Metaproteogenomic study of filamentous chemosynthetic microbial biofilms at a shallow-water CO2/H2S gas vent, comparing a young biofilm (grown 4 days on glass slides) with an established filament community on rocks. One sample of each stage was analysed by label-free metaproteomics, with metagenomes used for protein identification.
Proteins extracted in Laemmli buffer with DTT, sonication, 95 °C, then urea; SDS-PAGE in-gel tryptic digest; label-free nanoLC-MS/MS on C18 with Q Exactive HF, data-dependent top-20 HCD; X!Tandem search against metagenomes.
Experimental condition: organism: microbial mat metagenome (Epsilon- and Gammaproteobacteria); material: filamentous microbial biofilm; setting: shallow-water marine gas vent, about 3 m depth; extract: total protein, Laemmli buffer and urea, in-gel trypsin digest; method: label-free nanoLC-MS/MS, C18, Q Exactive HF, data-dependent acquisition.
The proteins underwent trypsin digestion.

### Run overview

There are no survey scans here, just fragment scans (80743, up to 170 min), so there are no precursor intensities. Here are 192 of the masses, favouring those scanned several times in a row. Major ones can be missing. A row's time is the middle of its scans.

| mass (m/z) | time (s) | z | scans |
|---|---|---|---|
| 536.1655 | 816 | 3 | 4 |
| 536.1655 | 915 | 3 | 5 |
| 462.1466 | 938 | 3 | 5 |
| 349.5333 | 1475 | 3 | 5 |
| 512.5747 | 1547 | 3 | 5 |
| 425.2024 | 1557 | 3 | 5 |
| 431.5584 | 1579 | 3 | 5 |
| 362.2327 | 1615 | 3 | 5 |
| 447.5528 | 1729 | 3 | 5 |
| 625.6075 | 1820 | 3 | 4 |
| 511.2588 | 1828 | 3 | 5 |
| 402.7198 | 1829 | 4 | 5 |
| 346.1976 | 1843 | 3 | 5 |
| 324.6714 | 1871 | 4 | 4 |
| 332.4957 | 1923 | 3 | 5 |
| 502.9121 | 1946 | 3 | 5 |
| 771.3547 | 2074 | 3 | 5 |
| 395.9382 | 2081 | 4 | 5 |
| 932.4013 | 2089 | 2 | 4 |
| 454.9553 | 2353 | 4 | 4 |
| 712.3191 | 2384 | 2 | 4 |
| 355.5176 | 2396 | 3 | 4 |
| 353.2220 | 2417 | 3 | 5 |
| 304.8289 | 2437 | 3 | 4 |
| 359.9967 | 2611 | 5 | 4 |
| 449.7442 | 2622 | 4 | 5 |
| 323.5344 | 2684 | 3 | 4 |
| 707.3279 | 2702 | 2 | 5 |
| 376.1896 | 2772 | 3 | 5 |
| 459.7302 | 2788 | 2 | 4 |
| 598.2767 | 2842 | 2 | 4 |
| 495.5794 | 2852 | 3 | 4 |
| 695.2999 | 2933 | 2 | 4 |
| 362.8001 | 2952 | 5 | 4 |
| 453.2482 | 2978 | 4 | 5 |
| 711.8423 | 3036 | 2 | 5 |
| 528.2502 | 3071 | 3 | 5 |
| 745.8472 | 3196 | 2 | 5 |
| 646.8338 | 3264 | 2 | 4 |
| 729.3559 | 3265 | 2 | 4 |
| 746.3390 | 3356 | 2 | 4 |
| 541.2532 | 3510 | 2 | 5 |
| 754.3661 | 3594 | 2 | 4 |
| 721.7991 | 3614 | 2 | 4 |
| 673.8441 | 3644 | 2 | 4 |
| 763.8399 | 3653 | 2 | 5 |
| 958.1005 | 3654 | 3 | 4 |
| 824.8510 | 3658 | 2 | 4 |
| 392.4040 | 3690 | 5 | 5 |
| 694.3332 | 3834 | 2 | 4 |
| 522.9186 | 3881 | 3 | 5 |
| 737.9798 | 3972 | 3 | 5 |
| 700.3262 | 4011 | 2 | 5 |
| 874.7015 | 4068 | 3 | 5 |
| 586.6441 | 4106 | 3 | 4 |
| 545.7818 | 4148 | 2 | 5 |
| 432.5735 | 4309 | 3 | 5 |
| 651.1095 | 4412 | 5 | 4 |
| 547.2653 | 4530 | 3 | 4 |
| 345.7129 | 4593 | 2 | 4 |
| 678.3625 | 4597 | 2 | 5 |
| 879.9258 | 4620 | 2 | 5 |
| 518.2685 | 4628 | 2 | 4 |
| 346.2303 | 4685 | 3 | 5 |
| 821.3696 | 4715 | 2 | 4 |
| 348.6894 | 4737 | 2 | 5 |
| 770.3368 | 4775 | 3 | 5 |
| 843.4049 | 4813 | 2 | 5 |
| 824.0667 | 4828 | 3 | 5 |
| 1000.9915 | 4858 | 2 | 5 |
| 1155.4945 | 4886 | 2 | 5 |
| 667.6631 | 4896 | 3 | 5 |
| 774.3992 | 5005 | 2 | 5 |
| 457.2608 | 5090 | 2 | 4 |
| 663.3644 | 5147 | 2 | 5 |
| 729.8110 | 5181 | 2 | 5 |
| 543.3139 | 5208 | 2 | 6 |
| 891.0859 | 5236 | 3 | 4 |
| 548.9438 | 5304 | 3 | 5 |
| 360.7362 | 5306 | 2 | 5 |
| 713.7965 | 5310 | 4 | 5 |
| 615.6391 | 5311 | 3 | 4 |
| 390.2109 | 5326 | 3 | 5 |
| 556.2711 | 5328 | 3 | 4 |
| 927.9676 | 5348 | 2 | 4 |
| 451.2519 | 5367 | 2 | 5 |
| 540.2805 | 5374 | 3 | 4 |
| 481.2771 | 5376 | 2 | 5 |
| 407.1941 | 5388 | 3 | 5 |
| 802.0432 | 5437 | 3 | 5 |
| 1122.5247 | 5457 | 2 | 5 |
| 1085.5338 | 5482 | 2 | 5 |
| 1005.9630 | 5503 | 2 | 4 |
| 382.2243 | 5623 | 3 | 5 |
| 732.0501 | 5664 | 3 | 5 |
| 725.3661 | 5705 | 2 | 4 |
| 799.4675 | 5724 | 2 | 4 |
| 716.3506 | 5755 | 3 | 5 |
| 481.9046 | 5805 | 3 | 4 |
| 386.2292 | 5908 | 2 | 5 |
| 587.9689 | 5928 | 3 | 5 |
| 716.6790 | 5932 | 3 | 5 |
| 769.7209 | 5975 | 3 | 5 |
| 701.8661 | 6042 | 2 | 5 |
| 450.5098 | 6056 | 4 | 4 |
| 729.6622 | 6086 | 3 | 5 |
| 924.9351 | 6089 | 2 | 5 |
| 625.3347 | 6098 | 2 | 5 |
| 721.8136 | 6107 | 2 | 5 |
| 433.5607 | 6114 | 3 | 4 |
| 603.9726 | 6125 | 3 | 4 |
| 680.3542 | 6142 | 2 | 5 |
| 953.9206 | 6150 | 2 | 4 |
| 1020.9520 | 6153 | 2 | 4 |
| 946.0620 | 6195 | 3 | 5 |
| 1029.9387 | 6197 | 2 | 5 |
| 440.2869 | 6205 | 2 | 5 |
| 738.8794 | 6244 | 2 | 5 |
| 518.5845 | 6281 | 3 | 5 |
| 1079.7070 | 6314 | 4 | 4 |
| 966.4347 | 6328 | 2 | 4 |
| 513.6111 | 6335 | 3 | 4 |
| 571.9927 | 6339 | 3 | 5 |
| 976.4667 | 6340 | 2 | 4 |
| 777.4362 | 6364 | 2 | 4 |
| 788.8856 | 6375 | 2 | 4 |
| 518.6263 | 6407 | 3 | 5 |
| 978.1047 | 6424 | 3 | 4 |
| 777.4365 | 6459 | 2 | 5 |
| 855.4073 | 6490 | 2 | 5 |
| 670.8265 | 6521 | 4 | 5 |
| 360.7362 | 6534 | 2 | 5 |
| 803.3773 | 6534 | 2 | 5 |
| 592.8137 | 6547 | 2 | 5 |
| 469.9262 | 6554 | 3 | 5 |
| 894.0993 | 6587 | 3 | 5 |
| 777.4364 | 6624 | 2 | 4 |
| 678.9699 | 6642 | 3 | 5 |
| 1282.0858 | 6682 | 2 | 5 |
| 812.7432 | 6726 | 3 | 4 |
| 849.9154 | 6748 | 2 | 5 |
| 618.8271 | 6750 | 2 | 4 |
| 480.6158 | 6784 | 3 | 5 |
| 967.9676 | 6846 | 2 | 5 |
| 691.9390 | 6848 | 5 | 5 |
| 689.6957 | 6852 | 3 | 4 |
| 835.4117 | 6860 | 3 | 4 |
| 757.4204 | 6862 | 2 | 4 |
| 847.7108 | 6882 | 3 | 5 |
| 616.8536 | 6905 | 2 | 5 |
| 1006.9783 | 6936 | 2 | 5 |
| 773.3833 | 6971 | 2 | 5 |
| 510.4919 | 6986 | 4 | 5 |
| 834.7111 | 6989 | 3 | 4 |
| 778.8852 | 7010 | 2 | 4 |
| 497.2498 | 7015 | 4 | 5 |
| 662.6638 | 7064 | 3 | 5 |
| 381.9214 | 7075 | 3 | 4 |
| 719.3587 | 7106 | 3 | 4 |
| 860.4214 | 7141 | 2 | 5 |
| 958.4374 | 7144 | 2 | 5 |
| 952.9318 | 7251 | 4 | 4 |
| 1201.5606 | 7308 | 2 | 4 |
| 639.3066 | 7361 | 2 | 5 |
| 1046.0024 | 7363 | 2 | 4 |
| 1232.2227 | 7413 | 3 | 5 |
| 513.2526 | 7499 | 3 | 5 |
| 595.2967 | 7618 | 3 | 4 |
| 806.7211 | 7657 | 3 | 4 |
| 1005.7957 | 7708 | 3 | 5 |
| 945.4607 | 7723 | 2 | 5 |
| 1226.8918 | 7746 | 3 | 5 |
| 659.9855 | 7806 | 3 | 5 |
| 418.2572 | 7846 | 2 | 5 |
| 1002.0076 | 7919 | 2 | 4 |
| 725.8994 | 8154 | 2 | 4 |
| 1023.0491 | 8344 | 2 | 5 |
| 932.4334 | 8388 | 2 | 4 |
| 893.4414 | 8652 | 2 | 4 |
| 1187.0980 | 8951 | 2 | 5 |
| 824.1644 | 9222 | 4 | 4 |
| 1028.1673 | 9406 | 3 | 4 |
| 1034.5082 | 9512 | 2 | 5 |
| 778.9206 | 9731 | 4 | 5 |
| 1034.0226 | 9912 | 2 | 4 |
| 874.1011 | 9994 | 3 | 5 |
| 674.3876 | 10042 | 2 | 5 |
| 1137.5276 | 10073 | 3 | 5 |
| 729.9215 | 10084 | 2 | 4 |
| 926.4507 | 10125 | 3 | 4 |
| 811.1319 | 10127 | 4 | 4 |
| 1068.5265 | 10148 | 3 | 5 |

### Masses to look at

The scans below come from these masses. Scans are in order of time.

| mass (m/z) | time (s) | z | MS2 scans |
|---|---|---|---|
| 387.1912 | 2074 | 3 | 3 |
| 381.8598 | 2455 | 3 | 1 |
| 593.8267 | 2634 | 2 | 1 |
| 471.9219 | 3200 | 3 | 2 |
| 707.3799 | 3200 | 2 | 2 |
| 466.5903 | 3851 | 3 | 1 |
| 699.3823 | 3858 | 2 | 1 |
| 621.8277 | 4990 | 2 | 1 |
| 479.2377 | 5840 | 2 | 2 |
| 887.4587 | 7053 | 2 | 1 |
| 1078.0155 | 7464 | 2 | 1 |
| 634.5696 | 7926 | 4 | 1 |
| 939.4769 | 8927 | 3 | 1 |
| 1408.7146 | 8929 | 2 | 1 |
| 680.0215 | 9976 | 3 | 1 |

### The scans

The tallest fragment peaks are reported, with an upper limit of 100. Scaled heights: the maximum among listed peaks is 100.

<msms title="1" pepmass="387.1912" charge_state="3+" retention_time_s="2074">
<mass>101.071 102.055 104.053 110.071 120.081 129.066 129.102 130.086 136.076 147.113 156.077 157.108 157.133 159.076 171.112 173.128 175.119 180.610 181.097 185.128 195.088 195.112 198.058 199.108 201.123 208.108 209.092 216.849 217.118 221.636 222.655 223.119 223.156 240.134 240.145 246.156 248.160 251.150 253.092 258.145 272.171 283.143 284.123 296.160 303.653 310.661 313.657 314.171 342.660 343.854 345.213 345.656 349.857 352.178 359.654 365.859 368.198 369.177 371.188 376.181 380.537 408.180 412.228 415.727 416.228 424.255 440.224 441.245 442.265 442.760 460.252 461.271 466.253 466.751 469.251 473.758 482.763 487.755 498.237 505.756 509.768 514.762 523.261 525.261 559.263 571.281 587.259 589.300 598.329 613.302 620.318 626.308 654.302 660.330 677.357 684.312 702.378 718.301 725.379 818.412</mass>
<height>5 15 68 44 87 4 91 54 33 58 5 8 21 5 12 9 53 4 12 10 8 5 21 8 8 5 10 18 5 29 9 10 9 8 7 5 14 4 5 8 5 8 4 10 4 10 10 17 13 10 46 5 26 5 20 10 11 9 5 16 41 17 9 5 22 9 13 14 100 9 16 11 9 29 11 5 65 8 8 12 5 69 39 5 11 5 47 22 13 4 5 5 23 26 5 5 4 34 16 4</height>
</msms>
Best candidate: MM(ox)RPGEPPTK
Certainty: 0.80
Close rivals: M(ox)MRPGEPPTK - 0.15
Fragment ions (top candidate):
m/z 147.113: y1
m/z 248.160: y2
m/z 345.213: y3
m/z 442.265: y4
m/z 221.636: y4(2+)
m/z 725.379: y7
m/z 441.245: y8(2+)
m/z 514.762: y9(2+)
m/z 718.301: b6
m/z 359.654: b6(2+)
m/z 408.180: b7(2+)
m/z 129.102: y1-18
m/z 130.086: y1-17
m/z 424.255: y4-18
m/z 482.763: y9-64(2+)
m/z 505.756: y9-18(2+)
m/z 371.188: b3-64
m/z 209.092: b3-18(2+)
m/z 525.261: b5-64
m/z 654.302: b6-64
m/z 365.859: p-64(3+)
m/z 284.123: internal-PGE
m/z 296.160: internal-PPT
m/z 440.224: internal-RPGE
m/z 102.055: imm. E
m/z 104.053: imm. M

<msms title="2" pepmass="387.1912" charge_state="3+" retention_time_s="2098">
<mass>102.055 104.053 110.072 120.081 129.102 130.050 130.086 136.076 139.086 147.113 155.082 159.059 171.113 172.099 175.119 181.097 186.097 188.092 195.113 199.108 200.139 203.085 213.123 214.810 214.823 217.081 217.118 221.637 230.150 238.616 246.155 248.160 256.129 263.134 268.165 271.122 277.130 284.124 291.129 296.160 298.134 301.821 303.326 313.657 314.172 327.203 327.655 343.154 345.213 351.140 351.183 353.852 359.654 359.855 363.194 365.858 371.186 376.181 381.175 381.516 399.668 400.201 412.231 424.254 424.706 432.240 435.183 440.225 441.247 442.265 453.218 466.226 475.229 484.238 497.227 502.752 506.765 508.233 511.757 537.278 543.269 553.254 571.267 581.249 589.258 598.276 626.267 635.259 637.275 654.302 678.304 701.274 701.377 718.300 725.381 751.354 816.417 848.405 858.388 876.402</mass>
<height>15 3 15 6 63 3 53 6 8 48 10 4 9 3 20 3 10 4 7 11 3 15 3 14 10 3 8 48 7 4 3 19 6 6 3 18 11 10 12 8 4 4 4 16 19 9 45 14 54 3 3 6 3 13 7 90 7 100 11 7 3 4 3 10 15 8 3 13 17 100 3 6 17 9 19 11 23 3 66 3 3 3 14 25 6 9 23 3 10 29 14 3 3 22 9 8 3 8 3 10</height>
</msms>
Best candidate: M(ox)MRPGEPPTK
Certainty: 0.90
Close rivals: MM(ox)RPGEPPTK - 0.05
Fragment ions (top candidate):
m/z 147.113: y1
m/z 248.160: y2
m/z 345.213: y3
m/z 442.265: y4
m/z 221.637: y4(2+)
m/z 725.381: y7
m/z 363.194: y7(2+)
m/z 441.247: y8(2+)
m/z 506.765: y9(2+)
m/z 435.183: b3
m/z 589.258: b5
m/z 718.300: b6
m/z 359.654: b6(2+)
m/z 129.102: y1-18
m/z 130.086: y1-17
m/z 230.150: y2-18
m/z 327.203: y3-18
m/z 424.254: y4-18
m/z 213.123: y4-17(2+)
m/z 432.240: y8-18(2+)
m/z 371.186: b3-64
m/z 654.302: b6-64
m/z 701.274: b6-17
m/z 351.140: b6-17(2+)
m/z 751.354: b7-64
m/z 399.668: b7-17(2+)
m/z 848.405: b8-64
m/z 365.858: p-64(3+)
m/z 381.516: p-17(3+)
m/z 284.124: internal-PGE
m/z 296.160: internal-PPT
m/z 381.175: internal-PGEP
m/z 440.225: internal-RPGE
m/z 102.055: imm. E
m/z 104.053: imm. M

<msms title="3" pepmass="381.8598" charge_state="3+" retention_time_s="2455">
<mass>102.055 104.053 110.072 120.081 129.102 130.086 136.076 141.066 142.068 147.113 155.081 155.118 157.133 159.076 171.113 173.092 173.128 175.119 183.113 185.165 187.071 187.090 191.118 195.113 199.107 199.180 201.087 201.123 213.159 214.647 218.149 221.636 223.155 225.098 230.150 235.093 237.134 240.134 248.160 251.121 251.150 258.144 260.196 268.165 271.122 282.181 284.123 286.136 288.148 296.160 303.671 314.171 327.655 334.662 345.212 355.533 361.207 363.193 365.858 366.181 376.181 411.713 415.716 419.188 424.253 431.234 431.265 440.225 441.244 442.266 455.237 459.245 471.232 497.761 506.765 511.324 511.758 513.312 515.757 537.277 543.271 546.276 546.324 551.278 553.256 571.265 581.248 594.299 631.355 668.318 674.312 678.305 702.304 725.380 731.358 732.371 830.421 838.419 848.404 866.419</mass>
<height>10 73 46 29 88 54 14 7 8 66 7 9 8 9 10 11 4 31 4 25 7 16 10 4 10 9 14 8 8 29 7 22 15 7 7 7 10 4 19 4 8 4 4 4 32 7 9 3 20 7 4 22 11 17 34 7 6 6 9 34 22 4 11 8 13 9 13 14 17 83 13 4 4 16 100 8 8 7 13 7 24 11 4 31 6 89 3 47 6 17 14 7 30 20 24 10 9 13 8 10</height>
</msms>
Against scan 2, this peptide measures about 15.99 Da lighter. Recurring here: that scan's y2, y3, y4, y4(2+), y7, y7(2+), y8(2+) and y9(2+). Shifted by that mass: scan 2's b3 to 419.188, b6 to 702.304.
Best candidate: MMRPGEPPTK
Certainty: 0.99
Fragment ions:
m/z 147.113: y1
m/z 248.160: y2
m/z 345.212: y3
m/z 442.266: y4
m/z 221.636: y4(2+)
m/z 725.380: y7
m/z 363.193: y7(2+)
m/z 441.244: y8(2+)
m/z 506.765: y9(2+)
m/z 419.188: b3
m/z 702.304: b6
m/z 129.102: y1-18
m/z 130.086: y1-17
m/z 230.150: y2-18
m/z 424.253: y4-18
m/z 497.761: y9-18(2+)
m/z 235.093: a2
m/z 674.312: a6
m/z 376.181: p-17(3+)
m/z 284.123: internal-PGE
m/z 296.160: internal-PPT
m/z 440.225: internal-RPGE
m/z 102.055: imm. E
m/z 104.053: imm. M

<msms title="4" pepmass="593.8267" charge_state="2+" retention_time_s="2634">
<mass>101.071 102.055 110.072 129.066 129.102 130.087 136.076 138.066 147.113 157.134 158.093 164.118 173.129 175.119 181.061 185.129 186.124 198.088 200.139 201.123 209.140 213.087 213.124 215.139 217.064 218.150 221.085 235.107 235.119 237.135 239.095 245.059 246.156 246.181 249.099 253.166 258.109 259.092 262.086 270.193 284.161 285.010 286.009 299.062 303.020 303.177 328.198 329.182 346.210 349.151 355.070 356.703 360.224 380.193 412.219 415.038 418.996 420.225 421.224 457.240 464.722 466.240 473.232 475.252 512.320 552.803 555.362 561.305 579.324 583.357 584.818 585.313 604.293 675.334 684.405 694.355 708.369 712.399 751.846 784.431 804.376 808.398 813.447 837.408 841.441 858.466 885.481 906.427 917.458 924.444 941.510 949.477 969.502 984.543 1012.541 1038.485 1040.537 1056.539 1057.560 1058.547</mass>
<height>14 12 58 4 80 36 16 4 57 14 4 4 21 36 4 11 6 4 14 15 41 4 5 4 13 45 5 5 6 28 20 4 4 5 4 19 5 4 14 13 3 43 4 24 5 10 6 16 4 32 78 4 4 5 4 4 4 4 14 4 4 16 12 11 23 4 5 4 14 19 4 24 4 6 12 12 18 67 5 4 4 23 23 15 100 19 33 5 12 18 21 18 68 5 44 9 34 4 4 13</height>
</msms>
Best candidate: IRIEAEEQAK
Certainty: 0.99
Fragment ions:
m/z 147.113: y1
m/z 218.150: y2
m/z 346.210: y3
m/z 475.252: y4
m/z 604.293: y5
m/z 675.334: y6
m/z 804.376: y7
m/z 917.458: y8
m/z 270.193: b2
m/z 512.320: b4
m/z 583.357: b5
m/z 712.399: b6
m/z 356.703: b6(2+)
m/z 841.441: b7
m/z 421.224: b7(2+)
m/z 969.502: b8
m/z 1040.537: b9
m/z 129.102: y1-18
m/z 130.087: y1-17
m/z 200.139: y2-18
m/z 201.123: y2-17
m/z 328.198: y3-18
m/z 329.182: y3-17
m/z 457.240: y4-18
m/z 1056.539: y9-17
m/z 253.166: b2-17
m/z 412.219: b7-18(2+)
m/z 555.362: a5
m/z 684.405: a6
m/z 813.447: a7
m/z 941.510: a8
m/z 1012.541: a9
m/z 584.818: p-18(2+)
m/z 585.313: p-17(2+)
m/z 101.071: imm. Q
m/z 102.055: imm. E

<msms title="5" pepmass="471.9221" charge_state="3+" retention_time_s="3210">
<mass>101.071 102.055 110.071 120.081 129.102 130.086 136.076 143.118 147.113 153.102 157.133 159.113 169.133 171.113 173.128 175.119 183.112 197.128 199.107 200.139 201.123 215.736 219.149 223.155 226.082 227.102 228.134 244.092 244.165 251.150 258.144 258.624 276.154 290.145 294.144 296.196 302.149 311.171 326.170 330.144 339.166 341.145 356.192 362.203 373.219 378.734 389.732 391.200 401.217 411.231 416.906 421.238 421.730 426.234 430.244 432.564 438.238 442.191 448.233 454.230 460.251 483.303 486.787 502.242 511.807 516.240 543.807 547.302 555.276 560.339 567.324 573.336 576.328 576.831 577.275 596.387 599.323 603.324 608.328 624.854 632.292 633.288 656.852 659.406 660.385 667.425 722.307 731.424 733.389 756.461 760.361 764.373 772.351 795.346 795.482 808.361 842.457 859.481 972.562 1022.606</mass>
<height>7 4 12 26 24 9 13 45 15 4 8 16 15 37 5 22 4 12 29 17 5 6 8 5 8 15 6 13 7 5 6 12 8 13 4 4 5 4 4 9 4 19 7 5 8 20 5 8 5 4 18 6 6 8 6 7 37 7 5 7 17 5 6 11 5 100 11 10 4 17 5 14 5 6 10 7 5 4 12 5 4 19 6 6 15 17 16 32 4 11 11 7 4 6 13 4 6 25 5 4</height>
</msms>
Best candidate: no reliable match

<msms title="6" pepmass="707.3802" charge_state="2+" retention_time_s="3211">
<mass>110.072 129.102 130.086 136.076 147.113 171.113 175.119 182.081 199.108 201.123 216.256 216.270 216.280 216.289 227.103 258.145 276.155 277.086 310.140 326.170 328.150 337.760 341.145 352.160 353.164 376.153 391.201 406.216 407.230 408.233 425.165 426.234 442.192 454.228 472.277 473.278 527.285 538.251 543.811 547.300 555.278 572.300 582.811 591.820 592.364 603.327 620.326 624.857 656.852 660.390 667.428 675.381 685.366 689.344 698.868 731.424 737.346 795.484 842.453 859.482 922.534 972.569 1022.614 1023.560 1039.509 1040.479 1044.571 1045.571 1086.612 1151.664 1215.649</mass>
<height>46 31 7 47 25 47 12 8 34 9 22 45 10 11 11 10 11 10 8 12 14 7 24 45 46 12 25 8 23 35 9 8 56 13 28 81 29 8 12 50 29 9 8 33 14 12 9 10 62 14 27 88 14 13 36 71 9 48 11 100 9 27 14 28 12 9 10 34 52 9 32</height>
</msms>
Best candidate: none found

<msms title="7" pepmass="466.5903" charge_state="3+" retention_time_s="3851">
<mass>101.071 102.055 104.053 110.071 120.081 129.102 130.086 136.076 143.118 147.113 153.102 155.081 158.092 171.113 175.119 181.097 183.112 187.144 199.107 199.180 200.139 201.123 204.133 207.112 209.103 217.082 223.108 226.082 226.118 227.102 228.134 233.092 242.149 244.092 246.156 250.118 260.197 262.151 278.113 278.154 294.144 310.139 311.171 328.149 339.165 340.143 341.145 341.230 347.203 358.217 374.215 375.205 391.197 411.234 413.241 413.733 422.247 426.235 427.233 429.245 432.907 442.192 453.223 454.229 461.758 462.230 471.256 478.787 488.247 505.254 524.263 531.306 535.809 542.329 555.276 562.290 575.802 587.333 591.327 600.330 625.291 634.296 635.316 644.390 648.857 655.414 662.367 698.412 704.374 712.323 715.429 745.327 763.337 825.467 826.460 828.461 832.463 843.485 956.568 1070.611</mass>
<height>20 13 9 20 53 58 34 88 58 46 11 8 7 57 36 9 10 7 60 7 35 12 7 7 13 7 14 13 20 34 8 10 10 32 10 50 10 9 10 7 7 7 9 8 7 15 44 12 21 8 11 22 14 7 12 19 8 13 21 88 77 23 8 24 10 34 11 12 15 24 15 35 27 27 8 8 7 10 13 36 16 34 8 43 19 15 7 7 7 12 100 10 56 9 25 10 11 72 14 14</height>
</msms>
Best candidate: unknown

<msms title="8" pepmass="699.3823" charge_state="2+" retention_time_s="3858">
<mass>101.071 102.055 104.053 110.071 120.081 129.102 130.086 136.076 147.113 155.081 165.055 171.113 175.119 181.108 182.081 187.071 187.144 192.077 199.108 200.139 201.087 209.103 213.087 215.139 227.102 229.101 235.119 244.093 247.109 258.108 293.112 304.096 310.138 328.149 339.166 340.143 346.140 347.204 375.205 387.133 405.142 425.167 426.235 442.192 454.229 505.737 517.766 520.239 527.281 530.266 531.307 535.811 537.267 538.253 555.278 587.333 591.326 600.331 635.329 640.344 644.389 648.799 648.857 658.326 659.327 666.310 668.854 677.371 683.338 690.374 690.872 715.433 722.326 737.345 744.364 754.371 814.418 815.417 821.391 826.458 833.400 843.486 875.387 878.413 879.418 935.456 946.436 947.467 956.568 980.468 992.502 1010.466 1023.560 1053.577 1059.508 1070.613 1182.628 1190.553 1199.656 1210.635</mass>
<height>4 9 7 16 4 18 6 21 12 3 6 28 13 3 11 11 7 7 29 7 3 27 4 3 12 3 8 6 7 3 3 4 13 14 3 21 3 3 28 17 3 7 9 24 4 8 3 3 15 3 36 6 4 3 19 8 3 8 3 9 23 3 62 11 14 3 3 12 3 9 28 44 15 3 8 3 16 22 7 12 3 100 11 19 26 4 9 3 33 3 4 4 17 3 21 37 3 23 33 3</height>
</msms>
Best candidate: unidentified

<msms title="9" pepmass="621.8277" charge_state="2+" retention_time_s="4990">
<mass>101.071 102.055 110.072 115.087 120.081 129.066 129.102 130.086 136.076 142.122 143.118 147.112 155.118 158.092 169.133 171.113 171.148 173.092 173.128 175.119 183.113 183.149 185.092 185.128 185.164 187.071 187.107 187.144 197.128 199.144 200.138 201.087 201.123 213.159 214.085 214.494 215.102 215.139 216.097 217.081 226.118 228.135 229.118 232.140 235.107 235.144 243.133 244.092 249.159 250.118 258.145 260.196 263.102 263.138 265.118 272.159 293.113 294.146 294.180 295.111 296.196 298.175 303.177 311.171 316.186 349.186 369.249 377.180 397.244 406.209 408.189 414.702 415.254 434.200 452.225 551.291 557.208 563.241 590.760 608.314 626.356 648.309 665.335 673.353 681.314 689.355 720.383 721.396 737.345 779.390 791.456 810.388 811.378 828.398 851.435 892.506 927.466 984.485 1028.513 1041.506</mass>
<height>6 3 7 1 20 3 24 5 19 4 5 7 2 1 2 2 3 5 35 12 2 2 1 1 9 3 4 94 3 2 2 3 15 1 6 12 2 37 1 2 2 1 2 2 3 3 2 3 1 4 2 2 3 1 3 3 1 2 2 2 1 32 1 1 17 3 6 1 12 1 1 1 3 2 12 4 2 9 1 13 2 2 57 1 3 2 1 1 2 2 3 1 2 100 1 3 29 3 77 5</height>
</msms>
Best candidate: TITVYGGVGYGR
Certainty: 0.98
Fragment ions:
m/z 175.119: y1
m/z 232.140: y2
m/z 452.225: y4
m/z 551.291: y5
m/z 608.314: y6
m/z 665.335: y7
m/z 828.398: y8
m/z 414.702: y8(2+)
m/z 927.466: y9
m/z 1028.513: y10
m/z 215.139: b2
m/z 316.186: b3
m/z 415.254: b4
m/z 158.092: y1-17
m/z 648.309: y7-17
m/z 811.378: y8-17
m/z 197.128: b2-18
m/z 298.175: b3-18
m/z 397.244: b4-18
m/z 187.144: a2
m/z 173.128: internal-TV-28
m/z 183.113: internal-TV-18
m/z 201.123: internal-TV
m/z 235.144: internal-VY-28
m/z 263.138: internal-VY
m/z 377.180: internal-VYGG
m/z 136.076: imm. Y

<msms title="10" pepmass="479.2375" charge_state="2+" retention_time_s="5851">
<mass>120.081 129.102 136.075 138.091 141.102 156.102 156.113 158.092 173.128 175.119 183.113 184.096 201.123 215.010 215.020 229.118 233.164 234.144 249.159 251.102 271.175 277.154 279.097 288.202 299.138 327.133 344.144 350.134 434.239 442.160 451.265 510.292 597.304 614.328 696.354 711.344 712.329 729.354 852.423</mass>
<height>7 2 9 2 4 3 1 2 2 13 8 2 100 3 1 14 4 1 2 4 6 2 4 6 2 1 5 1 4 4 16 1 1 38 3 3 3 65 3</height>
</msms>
Best candidate: DLDYYLR
Certainty: 0.85
Fragment ions:
m/z 175.119: y1
m/z 288.202: y2
m/z 451.265: y3
m/z 614.328: y4
m/z 729.354: y5
m/z 229.118: b2
m/z 344.144: b3
m/z 158.092: y1-17
m/z 271.175: y2-17
m/z 434.239: y3-17
m/z 597.304: y4-17
m/z 711.344: y5-18
m/z 712.329: y5-17
m/z 201.123: a2
m/z 249.159: internal-YL-28
m/z 251.102: internal-DY-28
m/z 277.154: internal-YL
m/z 279.097: internal-DY
m/z 299.138: internal-YY-28
m/z 327.133: internal-YY
m/z 442.160: internal-DYY
m/z 136.075: imm. Y

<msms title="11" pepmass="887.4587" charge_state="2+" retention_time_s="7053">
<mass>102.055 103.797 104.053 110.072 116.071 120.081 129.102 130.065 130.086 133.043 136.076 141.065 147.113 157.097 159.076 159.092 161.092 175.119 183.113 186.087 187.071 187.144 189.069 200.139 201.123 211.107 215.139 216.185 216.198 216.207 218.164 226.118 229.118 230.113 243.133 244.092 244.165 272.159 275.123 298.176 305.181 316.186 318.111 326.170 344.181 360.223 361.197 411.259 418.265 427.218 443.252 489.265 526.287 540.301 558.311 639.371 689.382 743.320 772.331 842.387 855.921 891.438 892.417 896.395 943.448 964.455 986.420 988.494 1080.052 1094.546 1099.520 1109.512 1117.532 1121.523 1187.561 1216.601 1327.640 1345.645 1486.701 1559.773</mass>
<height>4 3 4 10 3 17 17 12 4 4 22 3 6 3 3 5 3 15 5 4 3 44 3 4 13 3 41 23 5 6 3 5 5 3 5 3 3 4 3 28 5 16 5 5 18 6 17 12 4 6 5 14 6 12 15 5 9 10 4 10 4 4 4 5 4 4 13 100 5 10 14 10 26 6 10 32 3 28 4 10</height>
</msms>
Best candidate: unassigned

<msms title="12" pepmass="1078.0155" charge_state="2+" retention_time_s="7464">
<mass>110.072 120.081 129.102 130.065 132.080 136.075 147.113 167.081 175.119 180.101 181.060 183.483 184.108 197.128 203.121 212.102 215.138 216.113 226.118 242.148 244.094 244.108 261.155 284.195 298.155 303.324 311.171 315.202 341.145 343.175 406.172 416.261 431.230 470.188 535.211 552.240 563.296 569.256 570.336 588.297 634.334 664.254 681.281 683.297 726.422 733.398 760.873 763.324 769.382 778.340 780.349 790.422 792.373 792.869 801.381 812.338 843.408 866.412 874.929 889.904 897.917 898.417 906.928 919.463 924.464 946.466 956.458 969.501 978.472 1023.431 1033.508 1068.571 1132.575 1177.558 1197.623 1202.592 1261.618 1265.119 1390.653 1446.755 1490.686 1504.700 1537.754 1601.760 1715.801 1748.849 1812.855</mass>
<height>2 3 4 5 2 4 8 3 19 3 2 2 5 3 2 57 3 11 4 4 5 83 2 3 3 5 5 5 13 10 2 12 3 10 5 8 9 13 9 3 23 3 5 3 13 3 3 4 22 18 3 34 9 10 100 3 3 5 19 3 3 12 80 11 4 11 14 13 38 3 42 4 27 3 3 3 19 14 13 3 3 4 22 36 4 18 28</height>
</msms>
Best candidate: no peptide assigned

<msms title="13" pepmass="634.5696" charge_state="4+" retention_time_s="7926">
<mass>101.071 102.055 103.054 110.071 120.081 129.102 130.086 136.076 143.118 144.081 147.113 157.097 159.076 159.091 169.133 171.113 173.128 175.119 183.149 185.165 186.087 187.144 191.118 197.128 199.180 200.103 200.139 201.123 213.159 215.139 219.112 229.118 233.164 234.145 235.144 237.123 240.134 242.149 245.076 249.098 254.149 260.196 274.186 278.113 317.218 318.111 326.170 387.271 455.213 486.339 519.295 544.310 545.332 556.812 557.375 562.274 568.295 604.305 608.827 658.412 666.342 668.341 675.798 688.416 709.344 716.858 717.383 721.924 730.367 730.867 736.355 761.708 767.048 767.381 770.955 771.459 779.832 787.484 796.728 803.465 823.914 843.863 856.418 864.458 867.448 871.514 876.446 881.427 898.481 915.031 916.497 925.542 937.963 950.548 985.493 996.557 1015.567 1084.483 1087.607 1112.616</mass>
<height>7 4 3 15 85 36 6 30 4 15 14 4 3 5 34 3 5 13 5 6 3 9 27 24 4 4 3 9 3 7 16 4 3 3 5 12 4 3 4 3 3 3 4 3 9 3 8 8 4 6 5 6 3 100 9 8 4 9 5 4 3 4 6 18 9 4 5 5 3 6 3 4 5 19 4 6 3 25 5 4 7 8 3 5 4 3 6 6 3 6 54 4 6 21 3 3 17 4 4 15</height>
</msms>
Best candidate: FAQGEKLDSVEDEHYVMAVLVR
Certainty: 0.99
Fragment ions:
m/z 175.119: y1
m/z 274.186: y2
m/z 387.271: y3
m/z 486.339: y4
m/z 557.375: y5
m/z 688.416: y6
m/z 787.484: y7
m/z 950.548: y8
m/z 1087.607: y9
m/z 544.310: y9(2+)
m/z 608.827: y10(2+)
m/z 666.342: y11(2+)
m/z 730.867: y12(2+)
m/z 823.914: y14(2+)
m/z 881.427: y15(2+)
m/z 937.963: y16(2+)
m/z 668.341: y17(3+)
m/z 730.367: y19(3+)
m/z 796.728: y21(3+)
m/z 219.112: b2
m/z 191.118: a2
m/z 101.071: imm. Q
m/z 102.055: imm. E
m/z 110.071: imm. H
m/z 120.081: imm. F
m/z 136.076: imm. Y

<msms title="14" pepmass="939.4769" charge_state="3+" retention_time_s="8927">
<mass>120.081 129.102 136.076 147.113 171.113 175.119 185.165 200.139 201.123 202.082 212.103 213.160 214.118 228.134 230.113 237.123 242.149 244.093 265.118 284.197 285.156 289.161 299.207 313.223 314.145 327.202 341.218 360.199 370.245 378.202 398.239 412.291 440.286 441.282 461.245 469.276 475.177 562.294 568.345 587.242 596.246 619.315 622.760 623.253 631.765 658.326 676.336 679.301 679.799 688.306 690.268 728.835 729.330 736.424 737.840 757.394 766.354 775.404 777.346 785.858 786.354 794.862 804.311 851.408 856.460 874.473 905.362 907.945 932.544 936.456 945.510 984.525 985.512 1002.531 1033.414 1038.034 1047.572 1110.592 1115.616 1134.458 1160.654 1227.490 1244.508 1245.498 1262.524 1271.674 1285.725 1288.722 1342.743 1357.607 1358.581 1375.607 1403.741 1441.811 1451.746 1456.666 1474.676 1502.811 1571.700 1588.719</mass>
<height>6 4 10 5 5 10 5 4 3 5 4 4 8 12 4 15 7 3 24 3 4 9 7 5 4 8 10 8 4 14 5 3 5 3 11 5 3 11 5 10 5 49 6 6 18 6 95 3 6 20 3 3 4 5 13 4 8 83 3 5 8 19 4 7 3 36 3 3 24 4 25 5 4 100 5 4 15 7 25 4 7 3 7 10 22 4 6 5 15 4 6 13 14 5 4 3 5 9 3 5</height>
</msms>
Best candidate: NADGTTNN(deam)TQTAAVIGGLLGAVVGGTTANR selected as M+1
Certainty: 0.40
Close rivals: NADGTTN(deam)NTQTAAVIGGLLGAVVGGTTANR selected as M+1 - 0.30; NADGTTNNTQ(deam)TAAVIGGLLGAVVGGTTANR selected as M+1 - 0.10; N(deam)ADGTTNNTQTAAVIGGLLGAVVGGTTANR selected as M+1 - 0.10
Fragment ions (top candidate):
m/z 175.119: y1
m/z 289.161: y2
m/z 360.199: y3
m/z 461.245: y4
m/z 562.294: y5
m/z 619.315: y6
m/z 676.336: y7
m/z 775.404: y8
m/z 874.473: y9
m/z 945.510: y10
m/z 1002.531: y11
m/z 1115.616: y12
m/z 1285.725: y14
m/z 1342.743: y15
m/z 658.326: y7-18
m/z 757.394: y8-18
m/z 856.460: y9-18
m/z 984.525: y11-18
m/z 985.512: y11-17
m/z 1244.508: b13-17
m/z 1456.666: b15-17
m/z 171.113: internal-AV
m/z 185.165: internal-VI-28
m/z 212.103: internal-TQ-18
m/z 213.160: internal-VI
m/z 214.118: internal-VGG
m/z 228.134: internal-IGG
m/z 230.113: internal-TQ
m/z 242.149: internal-AAV
m/z 244.093: internal-ADG
m/z 284.197: internal-AVI
m/z 327.202: internal-VIGG
m/z 341.218: internal-AVIG

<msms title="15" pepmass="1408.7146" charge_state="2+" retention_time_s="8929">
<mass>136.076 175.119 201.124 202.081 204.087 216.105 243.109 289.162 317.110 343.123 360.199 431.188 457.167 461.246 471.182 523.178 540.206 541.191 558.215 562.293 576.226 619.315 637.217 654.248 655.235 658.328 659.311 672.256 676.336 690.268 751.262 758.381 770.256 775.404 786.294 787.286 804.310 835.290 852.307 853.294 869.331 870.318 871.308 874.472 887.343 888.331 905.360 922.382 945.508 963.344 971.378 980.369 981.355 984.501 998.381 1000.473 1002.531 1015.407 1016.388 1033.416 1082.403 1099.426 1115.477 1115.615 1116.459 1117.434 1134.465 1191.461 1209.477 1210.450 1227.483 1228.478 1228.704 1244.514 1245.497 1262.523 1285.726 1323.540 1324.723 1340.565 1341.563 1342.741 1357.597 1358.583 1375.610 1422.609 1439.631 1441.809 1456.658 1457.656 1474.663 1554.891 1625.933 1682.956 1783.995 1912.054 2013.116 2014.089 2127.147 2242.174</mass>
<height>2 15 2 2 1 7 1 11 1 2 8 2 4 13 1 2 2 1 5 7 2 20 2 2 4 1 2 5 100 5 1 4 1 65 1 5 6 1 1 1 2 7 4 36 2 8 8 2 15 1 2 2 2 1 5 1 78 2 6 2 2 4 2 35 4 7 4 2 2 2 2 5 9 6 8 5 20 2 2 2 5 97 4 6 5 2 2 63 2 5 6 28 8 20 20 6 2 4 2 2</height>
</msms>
Best candidate: NADGTTNN(deam)TQTAAVIGGLLGAVVGGTTANR selected as M+1
Certainty: 0.40
Close rivals: NADGTTN(deam)NTQTAAVIGGLLGAVVGGTTANR selected as M+1 - 0.30; NADGTTNNTQ(deam)TAAVIGGLLGAVVGGTTANR selected as M+1 - 0.10
Fragment ions (top candidate):
m/z 175.119: y1
m/z 289.162: y2
m/z 360.199: y3
m/z 461.246: y4
m/z 562.293: y5
m/z 619.315: y6
m/z 676.336: y7
m/z 775.404: y8
m/z 874.472: y9
m/z 945.508: y10
m/z 1002.531: y11
m/z 1115.615: y12
m/z 1228.704: y13
m/z 1285.726: y14
m/z 1342.741: y15
m/z 1554.891: y17
m/z 1625.933: y18
m/z 658.328: y7-18
m/z 659.311: y7-17
m/z 758.381: y8-17
m/z 1324.723: y15-18
m/z 1456.658: b15-17
m/z 1457.656: b15-17 13C

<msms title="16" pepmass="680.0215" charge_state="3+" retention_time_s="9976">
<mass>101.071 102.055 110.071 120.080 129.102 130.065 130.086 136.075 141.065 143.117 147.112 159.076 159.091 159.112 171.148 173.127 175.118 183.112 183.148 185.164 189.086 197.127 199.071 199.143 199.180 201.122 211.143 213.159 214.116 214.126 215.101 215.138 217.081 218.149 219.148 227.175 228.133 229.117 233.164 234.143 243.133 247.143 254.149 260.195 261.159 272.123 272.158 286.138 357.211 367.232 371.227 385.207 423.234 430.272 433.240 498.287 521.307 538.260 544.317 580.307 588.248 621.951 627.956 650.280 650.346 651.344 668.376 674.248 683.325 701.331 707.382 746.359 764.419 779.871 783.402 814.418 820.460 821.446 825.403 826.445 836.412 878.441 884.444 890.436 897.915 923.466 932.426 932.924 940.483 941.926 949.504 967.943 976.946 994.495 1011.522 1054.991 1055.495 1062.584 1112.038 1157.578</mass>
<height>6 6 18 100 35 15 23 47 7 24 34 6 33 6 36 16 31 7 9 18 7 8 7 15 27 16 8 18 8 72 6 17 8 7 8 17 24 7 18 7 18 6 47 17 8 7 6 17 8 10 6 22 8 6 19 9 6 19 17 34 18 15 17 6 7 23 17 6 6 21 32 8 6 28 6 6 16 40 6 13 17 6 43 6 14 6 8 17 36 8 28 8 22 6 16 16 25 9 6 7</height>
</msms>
Best candidate: unassigned

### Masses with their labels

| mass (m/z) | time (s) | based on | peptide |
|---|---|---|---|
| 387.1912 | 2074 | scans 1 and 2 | M(ox)MRPGEPPTK (site uncertain) |
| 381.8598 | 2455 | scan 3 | MMRPGEPPTK |
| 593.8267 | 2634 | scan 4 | IRIEAEEQAK |
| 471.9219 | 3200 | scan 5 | unassigned |
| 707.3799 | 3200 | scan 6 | unassigned |
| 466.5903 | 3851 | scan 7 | unassigned |
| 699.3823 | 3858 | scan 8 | unassigned |
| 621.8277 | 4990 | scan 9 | TITVYGGVGYGR |
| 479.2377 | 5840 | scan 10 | DLDYYLR |
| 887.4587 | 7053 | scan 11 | unassigned |
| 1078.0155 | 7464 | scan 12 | unassigned |
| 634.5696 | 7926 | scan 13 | FAQGEKLDSVEDEHYVMAVLVR |
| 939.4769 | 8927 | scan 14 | NADGTTNN(deam)TQTAAVIGGLLGAVVGGTTANR selected as M+1 (uncertain) |
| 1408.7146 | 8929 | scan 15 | NADGTTNN(deam)TQTAAVIGGLLGAVVGGTTANR selected as M+1 (uncertain) |
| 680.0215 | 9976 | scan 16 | unassigned |